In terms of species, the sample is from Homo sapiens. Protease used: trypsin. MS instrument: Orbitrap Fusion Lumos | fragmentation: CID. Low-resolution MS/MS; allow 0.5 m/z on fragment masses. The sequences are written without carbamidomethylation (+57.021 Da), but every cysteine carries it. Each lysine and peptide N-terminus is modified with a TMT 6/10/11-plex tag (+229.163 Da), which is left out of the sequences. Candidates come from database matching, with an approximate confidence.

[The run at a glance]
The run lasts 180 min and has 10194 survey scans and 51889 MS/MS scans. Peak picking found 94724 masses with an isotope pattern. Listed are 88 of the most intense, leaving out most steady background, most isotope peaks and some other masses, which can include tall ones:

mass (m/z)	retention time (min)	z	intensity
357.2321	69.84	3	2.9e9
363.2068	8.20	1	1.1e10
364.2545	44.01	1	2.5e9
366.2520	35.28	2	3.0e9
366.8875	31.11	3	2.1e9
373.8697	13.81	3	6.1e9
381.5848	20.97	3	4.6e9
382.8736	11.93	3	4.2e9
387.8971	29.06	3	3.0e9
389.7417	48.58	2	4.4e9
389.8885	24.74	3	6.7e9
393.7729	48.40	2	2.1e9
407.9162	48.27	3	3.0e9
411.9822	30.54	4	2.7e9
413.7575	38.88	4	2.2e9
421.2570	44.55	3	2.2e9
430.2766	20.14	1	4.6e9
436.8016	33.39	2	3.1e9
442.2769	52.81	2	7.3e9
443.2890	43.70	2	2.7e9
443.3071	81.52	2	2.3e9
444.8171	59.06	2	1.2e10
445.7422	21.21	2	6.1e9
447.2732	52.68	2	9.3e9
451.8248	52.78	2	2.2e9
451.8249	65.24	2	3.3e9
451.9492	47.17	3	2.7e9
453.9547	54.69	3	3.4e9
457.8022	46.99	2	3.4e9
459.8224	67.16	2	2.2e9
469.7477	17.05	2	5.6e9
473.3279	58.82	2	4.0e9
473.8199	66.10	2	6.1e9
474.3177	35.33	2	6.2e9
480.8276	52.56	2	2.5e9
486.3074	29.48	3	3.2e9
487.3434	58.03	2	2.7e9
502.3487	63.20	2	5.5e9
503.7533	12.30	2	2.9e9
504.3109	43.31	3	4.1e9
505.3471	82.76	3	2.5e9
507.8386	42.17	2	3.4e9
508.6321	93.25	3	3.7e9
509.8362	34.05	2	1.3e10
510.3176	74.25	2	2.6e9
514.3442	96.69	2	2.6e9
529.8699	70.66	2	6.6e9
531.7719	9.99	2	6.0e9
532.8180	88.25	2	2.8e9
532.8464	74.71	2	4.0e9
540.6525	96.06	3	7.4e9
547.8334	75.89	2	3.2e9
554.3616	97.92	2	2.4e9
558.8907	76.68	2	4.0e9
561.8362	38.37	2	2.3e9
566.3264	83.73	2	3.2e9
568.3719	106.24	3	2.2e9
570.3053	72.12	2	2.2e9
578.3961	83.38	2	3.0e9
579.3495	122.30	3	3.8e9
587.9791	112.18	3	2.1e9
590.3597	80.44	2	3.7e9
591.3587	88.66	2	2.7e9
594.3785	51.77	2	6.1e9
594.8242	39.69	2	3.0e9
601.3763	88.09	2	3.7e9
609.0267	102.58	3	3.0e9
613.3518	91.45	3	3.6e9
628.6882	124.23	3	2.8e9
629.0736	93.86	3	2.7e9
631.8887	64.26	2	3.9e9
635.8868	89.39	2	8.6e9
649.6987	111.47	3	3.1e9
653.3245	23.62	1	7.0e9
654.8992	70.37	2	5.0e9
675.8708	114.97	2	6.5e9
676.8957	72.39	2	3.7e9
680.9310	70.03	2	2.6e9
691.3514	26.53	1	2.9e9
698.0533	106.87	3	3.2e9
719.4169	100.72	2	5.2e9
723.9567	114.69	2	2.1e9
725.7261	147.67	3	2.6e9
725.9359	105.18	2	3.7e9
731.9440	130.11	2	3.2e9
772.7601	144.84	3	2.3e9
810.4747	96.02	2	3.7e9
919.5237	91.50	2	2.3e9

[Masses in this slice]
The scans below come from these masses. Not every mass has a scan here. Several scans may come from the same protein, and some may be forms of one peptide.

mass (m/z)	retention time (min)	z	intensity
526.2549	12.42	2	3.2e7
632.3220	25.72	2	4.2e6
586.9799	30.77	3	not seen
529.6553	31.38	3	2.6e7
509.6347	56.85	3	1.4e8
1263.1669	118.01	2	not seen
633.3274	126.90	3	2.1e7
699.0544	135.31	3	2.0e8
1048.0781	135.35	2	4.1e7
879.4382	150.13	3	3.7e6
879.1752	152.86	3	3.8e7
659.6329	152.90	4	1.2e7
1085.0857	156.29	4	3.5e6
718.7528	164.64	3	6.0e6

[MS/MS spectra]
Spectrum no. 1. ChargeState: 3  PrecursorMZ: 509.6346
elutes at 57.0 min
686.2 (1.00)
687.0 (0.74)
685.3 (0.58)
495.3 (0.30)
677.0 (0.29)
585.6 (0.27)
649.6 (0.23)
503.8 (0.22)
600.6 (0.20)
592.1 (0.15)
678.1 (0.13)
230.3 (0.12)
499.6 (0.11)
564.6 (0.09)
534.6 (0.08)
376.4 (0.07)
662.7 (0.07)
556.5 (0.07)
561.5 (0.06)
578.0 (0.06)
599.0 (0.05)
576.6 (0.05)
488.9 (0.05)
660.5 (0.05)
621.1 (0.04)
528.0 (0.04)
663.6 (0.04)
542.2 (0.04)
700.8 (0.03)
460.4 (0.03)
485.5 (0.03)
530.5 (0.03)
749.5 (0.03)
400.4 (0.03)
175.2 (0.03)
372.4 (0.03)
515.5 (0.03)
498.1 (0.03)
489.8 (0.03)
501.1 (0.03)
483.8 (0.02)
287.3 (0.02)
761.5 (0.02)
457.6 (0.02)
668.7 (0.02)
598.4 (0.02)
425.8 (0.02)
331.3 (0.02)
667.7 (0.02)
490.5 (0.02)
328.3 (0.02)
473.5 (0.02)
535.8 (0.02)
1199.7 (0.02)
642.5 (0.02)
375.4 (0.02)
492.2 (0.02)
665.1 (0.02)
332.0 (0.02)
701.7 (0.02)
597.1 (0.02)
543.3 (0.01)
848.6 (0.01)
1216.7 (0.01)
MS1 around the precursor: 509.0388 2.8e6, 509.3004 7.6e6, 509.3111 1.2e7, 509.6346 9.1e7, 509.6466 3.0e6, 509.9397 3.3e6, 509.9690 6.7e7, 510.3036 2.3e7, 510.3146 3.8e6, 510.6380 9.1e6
Putative peptide: TETVTSFRK (90%)
Peak annotations:
ion	m/z
b5-H2O^2	372.4
y1	376.4
b2	460.4
y6^2	483.8
prec-H2O^3	503.8
y2-NH3	515.5
y7^2	534.6
b3	561.5
b8^2	576.6
y8^2	599.0
b4	660.5
y4-NH3	749.5
b5	761.5
b6	848.6

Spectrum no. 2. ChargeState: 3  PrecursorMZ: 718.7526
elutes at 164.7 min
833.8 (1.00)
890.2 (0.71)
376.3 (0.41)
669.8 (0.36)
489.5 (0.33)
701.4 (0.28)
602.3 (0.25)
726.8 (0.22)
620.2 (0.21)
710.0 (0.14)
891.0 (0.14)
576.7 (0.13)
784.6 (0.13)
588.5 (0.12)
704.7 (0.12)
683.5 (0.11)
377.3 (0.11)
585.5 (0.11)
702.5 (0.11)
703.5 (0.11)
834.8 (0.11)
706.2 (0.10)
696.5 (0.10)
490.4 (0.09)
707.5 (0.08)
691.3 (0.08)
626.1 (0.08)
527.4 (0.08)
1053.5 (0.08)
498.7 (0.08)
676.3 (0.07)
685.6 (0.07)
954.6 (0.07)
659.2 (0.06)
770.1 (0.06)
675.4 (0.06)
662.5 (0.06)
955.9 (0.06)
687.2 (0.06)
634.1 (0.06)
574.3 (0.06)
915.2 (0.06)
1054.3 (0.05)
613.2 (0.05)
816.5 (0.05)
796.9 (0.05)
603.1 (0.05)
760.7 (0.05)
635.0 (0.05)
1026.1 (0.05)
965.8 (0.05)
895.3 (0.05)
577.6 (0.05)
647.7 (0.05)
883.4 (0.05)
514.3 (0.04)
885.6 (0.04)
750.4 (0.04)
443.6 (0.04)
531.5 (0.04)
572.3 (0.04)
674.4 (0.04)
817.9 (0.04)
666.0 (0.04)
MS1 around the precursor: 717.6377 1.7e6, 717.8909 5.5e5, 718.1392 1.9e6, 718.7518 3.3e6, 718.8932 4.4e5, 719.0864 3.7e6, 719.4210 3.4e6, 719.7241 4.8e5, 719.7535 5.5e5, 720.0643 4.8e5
Putative peptide: EFFSTIVVDAIDVLK (99%)
Peak annotations:
ion	m/z
y1	376.3
y1 13C	377.3
y2	489.5
y2 13C	490.4
b8^2	576.7
y3	588.5
b10^2	669.8
y4-H2O	685.6
b11^2	726.8
b13^2	833.8
b14^2	890.2
b6	954.6

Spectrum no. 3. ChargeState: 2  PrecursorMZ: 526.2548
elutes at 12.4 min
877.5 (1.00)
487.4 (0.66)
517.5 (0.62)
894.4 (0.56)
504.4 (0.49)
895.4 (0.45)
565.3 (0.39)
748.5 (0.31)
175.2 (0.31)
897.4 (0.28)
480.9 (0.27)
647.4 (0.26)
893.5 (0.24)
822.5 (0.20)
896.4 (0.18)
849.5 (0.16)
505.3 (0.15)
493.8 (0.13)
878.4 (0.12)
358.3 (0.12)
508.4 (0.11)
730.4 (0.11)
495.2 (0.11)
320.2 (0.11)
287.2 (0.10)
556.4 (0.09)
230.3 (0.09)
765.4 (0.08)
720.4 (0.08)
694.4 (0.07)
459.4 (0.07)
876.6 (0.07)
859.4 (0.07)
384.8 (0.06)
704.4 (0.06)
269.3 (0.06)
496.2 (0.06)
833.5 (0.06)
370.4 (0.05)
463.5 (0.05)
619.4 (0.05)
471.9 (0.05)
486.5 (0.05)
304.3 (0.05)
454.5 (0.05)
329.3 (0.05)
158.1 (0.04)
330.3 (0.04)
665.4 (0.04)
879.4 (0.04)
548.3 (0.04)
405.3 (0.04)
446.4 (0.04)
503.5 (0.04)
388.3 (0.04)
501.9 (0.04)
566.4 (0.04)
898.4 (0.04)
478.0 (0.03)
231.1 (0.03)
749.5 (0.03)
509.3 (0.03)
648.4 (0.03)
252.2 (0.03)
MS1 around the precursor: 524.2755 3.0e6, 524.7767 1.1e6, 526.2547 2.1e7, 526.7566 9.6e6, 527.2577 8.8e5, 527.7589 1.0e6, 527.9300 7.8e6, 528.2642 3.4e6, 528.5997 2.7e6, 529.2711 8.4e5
Putative peptide: GAECTER (99%)
Peak annotations:
ion	m/z
y1-NH3	158.1
y1	175.2
b1	287.2
y2	304.3
b2	358.3
y3-NH3	388.3
y3	405.3
a3	459.4
b3	487.4
prec-H2O^2	517.5
y4-NH3	548.3
y4	565.3
y4 13C	566.4
a4	619.4
b4	647.4
b4 13C	648.4
y5	694.4
a5	720.4
b5-H2O	730.4
b5	748.5
b5 13C	749.5
y6	765.4
a6	849.5
b6-H2O	859.4
b6	877.5
b6 13C	878.4

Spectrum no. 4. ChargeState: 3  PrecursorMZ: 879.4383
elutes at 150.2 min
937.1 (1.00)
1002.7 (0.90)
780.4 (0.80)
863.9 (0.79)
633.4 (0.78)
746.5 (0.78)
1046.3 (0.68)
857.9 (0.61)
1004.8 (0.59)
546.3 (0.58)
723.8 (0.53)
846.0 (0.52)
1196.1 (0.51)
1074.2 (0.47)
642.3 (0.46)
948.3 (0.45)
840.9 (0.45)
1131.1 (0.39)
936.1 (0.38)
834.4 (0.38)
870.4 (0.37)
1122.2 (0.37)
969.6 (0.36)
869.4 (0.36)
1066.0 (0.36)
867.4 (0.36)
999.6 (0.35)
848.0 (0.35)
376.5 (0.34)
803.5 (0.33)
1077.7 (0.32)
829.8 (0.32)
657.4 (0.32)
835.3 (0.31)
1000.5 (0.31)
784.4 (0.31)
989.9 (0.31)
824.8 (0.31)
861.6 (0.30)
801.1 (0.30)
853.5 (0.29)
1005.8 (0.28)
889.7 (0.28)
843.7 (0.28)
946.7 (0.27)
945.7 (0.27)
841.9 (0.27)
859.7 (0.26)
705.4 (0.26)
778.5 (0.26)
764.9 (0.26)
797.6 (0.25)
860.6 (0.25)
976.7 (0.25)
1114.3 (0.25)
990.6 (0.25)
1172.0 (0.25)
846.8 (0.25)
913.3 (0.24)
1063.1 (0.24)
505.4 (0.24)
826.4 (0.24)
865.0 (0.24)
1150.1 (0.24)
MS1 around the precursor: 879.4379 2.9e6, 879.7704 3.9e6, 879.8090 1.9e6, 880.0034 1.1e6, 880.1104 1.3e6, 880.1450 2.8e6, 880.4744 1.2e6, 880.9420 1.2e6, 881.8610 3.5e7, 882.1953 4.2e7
Putative peptide: ALYYWNNEYIMSLISDNAAR (90%)
Peak annotations:
ion	m/z
y5	546.3
y6	633.4
y7	746.5
b10^2	780.4
b11^2	846.0
y8	859.7
b12^2	889.7
y9	946.7
b14^2	1002.7
b15^2	1046.3
y10	1077.7
b18^2	1196.1

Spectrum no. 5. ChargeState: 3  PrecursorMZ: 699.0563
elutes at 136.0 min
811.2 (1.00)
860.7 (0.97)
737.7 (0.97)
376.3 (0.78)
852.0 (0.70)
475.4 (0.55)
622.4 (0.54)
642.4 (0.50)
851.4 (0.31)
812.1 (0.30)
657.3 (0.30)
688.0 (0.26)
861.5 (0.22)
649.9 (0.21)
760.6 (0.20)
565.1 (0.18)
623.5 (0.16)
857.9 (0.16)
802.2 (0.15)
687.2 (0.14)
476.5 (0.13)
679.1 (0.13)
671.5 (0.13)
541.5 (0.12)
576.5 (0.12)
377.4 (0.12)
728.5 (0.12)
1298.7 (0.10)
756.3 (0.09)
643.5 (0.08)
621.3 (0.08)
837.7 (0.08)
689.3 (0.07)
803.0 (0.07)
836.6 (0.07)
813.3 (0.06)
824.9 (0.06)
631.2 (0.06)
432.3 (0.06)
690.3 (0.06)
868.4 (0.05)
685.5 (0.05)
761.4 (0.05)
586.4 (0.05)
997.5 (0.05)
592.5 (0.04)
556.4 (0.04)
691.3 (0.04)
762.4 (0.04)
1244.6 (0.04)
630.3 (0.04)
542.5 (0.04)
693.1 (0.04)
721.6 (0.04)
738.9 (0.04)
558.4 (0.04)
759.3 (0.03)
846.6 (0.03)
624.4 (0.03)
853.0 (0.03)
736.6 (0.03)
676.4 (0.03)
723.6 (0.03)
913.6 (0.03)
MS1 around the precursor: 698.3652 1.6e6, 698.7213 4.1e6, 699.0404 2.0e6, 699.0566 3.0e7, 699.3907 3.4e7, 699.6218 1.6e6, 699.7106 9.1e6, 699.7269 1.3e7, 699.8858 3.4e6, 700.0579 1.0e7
Putative peptide: SDPGLLTNTMDVFVK (99%)
Peak annotations:
ion	m/z
y1	376.3
y1 13C	377.4
b2	432.3
y2	475.4
y2 13C	476.5
b9^2	565.1
b4	586.4
b10-H2O^2	621.3
y3	622.4
y3 13C	623.5
b10^2	630.3
y9^2	642.4
a5	671.5
b11-H2O^2	679.1
b11^2	688.0
y4	721.6
b12-H2O^2	728.5
b12^2	737.7
b13-H2O^2	802.2
b13^2	811.2
y5	836.6
b14-H2O^2	851.4
b14^2	860.7
b7	913.6

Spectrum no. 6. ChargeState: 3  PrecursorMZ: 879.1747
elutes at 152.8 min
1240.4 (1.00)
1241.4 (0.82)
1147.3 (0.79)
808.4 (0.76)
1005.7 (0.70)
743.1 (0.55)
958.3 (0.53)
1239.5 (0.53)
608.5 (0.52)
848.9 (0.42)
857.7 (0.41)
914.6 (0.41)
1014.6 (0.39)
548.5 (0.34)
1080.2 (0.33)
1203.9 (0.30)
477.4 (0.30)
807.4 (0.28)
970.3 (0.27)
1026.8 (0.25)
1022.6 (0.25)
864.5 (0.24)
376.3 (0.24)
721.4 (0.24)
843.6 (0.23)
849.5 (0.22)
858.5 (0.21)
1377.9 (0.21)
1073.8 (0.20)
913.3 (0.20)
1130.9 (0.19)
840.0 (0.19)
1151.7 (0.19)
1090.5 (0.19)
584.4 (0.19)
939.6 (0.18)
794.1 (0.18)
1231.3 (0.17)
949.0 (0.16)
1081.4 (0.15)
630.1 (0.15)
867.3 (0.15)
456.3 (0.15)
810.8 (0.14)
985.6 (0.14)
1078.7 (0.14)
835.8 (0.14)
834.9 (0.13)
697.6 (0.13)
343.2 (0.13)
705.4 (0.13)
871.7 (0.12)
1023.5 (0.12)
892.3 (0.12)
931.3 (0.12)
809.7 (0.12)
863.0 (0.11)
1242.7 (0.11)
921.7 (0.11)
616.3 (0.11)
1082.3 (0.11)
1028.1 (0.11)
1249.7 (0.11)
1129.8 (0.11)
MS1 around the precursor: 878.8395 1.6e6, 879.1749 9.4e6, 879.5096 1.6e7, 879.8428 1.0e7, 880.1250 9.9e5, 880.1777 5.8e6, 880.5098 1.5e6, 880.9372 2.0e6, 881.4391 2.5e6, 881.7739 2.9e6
Putative peptide: LLQIIERYPEETLSLMTK (99%)
Peak annotations:
ion	m/z
b1	343.2
y1	376.3
b2	456.3
y2	477.4
b7^2	548.5
b3	584.4
y3	608.5
b8^2	630.1
b4	697.6
y4	721.4
b10^2	743.1
b11^2	807.4
y5	808.4
b5	810.8
y12^2	848.9
b13^2	914.6
y6	921.7
b6	939.6
b14^2	958.3
y14^2	970.3
b15^2	1014.6
y7	1022.6
y7 13C	1023.5
y15^2	1026.8
b7-NH3	1078.7
b16^2	1080.2
y16^2	1090.5
b17^2	1130.9
y17^2	1147.3
y8	1151.7
y10	1377.9

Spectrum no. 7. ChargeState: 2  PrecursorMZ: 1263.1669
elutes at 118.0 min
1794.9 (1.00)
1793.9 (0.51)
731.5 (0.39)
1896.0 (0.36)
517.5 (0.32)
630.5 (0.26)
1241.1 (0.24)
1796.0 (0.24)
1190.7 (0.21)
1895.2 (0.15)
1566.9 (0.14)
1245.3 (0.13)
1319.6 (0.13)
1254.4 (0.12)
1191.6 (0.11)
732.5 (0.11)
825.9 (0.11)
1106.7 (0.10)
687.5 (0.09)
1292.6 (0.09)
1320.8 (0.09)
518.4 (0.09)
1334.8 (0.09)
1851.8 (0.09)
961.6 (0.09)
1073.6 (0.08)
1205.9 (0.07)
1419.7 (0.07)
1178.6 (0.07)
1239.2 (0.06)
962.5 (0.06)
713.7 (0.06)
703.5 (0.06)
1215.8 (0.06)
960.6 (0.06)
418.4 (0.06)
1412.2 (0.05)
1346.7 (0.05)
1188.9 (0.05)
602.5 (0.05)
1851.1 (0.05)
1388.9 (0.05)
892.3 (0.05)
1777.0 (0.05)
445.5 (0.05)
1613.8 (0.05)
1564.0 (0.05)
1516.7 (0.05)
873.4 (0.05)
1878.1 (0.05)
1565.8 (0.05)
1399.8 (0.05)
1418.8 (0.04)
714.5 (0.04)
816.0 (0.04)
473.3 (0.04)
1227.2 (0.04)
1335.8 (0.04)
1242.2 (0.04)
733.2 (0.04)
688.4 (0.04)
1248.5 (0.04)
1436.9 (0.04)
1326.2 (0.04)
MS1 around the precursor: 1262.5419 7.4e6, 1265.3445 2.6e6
Putative peptide: STVLTPMFVETQASQGTLQTR at M+1 (85%); or none of these (15%)
Peak annotations:
ion	m/z
b2	418.4
y4 or b3	517.5
a4	602.5
b4	630.5
a5	703.5
b5-H2O	713.7
b5	731.5
b5 13C	732.5
y9	961.6
y9 13C	962.5
b8	1106.7
y11	1190.7
y11 13C	1191.6
b9	1205.9
y12	1319.6
b10	1334.8
b10 13C	1335.8
y13	1418.8
b12	1564.0
y14	1565.8
y16-NH3	1777.0
y16	1793.9
y17	1895.2

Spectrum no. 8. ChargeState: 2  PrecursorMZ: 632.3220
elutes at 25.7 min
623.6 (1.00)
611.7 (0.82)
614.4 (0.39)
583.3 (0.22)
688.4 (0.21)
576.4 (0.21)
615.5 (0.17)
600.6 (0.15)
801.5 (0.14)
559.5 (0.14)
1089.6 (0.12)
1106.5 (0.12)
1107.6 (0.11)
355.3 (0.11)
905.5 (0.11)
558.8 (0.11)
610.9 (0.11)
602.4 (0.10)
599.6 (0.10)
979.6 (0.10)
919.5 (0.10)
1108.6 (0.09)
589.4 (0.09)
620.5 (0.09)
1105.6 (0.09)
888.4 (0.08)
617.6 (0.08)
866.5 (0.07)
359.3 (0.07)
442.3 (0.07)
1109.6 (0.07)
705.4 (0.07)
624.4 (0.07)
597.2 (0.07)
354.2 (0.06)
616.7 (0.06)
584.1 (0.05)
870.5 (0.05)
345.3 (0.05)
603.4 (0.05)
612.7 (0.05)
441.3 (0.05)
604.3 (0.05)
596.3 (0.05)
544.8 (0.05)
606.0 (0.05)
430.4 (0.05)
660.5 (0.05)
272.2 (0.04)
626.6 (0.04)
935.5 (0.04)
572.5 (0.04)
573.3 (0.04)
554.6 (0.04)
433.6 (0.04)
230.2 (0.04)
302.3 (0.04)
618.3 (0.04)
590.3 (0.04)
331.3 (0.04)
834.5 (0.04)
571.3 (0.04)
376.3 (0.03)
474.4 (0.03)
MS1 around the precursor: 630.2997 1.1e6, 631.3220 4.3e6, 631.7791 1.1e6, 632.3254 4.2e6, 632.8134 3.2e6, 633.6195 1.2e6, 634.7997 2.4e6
Putative peptide: EAEEISSNR (99%)
Peak annotations:
ion	m/z
y2-NH3	272.2
a1	331.3
b1	359.3
y3	376.3
b2	430.4
b3	559.5
y5	576.4
prec-H2O^2	623.6
b4	688.4
y6	705.4
b5	801.5
y7	834.5
b6-H2O	870.5
b6 or y8-NH3	888.4
y8	905.5
b8	1089.6

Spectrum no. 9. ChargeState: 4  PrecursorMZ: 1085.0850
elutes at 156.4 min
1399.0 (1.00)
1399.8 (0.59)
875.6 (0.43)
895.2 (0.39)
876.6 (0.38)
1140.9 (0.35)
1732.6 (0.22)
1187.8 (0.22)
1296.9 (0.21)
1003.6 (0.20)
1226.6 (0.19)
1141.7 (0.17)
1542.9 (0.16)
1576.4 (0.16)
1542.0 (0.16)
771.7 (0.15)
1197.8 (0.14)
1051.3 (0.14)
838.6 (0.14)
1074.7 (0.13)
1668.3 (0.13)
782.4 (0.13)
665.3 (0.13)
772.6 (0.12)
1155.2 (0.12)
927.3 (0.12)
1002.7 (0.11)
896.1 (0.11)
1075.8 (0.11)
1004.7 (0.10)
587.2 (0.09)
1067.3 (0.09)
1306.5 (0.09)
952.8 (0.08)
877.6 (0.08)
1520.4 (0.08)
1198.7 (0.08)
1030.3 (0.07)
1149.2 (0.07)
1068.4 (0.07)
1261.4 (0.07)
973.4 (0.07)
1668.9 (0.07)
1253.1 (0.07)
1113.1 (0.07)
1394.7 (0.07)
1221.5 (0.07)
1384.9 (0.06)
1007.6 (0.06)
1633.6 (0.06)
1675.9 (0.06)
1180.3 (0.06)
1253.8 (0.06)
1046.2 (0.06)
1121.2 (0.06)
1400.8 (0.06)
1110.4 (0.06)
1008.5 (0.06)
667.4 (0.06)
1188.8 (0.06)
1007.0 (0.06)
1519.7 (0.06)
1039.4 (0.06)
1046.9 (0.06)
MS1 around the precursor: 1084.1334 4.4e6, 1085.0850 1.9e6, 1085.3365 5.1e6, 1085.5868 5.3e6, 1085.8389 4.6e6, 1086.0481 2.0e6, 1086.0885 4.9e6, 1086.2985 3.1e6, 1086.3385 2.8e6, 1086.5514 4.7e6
Putative peptide: DVLKEEGVSFLINTFEGGGCGQPSGILAQPTLLYLR (99%)
Peak annotations:
ion	m/z
b6^2	587.2
b8^2	665.3
y14^2	771.7
b11^2	838.6
y7	875.6
b12^2	895.2
b14^2	1002.7
y8	1003.6
y8 13C	1004.7
y9	1074.7
y9 13C	1075.8
b16^2	1140.9
y10	1187.8
b18^2	1197.8
b19^2	1226.6
b20^2	1306.5
b22^2	1399.0
y14	1542.0
y14 13C	1542.9
b28^2	1668.3

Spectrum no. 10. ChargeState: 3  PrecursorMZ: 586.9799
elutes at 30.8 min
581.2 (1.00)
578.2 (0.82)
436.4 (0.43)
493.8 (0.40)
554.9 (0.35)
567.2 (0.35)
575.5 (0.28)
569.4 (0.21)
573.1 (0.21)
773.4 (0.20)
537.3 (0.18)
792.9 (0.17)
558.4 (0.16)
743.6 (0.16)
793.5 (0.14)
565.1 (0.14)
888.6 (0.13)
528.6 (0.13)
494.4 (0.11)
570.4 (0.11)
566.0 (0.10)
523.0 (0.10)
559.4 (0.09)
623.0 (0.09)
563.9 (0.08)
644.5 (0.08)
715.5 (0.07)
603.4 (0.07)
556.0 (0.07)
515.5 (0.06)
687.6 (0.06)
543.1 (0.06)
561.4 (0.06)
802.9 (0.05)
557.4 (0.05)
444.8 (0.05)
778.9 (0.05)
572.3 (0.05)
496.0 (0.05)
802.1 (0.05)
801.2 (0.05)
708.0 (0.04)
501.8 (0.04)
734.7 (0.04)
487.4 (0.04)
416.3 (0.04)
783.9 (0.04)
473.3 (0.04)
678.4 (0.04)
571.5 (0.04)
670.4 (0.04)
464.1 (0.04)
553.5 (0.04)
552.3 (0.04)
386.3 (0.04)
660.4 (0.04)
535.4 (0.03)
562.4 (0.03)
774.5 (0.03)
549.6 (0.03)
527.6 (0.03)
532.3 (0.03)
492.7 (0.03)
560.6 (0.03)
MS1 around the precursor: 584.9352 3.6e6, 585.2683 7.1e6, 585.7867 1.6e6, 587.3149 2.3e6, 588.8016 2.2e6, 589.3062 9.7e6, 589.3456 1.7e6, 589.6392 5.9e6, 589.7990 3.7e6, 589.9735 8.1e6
Putative peptide: REEEDREVAAAVR (99%)
Peak annotations:
ion	m/z
b1	386.3
y4	416.3
y8^2	436.4
y9^2	493.8
b6^2	523.0
y10^2	558.4
y6-NH3	569.4
y6-NH3 13C	570.4
prec-H2O^3	581.2
y11^2	623.0
b3	644.5
y7	715.5
b11^2	743.6
b4	773.4
b4 13C	774.5
b12^2	792.9
b5	888.6

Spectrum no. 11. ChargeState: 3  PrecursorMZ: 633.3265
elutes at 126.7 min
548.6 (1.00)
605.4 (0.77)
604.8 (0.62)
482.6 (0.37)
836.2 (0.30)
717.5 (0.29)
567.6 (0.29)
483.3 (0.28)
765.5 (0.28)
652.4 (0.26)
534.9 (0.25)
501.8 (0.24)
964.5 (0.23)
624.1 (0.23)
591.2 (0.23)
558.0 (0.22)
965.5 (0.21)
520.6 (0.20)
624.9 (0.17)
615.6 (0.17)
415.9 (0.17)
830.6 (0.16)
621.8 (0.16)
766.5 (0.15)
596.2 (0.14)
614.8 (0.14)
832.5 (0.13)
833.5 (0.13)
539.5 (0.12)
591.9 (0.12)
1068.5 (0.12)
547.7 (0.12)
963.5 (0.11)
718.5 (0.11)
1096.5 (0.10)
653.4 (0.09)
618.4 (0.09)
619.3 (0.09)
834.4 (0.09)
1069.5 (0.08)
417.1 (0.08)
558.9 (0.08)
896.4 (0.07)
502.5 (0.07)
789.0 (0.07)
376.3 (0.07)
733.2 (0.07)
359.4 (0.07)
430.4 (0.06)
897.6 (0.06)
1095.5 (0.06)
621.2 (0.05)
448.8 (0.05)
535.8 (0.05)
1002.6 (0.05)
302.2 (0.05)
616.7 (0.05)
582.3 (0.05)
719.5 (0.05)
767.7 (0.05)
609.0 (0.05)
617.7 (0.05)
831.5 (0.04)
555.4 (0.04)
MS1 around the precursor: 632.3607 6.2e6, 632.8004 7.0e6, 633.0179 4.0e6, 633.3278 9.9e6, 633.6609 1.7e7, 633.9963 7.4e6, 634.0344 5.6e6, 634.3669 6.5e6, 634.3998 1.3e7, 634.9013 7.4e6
Putative peptide: MVSAVLN[Deamidated]GMLDQSFR (95%)
Peak annotations:
ion	m/z
y7^2	448.8
b8^2	501.8
y9^2	534.9
b9^2	567.6
y10^2	591.2
b10-H2O^2	614.8
b4	618.4
b10^2	624.1
y5	652.4
y5 13C	653.4
b5	717.5
b5 13C	718.5
y6	765.5
y6 13C	766.5
b13^2	789.0
b6	830.6
b6 13C	831.5
y7	896.4
b8	1002.6
y9	1068.5
y9 13C	1069.5

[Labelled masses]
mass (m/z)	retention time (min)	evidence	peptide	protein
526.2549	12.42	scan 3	GAECTER	COG8
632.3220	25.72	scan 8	EAEEISSNR	COG8
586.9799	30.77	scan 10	REEEDREVAAAVR	ZNF598
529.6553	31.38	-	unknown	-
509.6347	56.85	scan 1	TETVTSFRK	PRKDC
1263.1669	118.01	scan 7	STVLTPMFVETQASQGTLQTR at M+1	PRKDC
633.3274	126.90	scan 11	MVSAVLN[Deamidated]GMLDQSFR	PRKDC
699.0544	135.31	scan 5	SDPGLLTNTMDVFVK	PRKDC
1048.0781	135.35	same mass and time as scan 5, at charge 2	SDPGLLTNTMDVFVK	PRKDC
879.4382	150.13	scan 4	ALYYWNNEYIMSLISDNAAR	PPP2R5D
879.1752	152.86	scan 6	LLQIIERYPEETLSLMTK	PRKDC
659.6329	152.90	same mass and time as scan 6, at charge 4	LLQIIERYPEETLSLMTK	PRKDC
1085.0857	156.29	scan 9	DVLKEEGVSFLINTFEGGGCGQPSGILAQPTLLYLR	PRKDC
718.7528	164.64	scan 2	EFFSTIVVDAIDVLK	PRKDC

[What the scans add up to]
- Scans 1, 2, 5, 6, 7, 9 and 11: 7 peptides of DNA-dependent protein kinase catalytic subunit (PRKDC, P78527). These scans cover residues 1210-1245, 1592-1606, 1838-1852, 2599-2619, 3468-3485, 3865-3873 and 3993-4007 of its 4128 residues.
- Scans 3 and 8: 2 peptides of Conserved oligomeric Golgi complex subunit 8 (COG8, Q96MW5). These scans cover residues 93-99 and 131-139 of its 612 residues.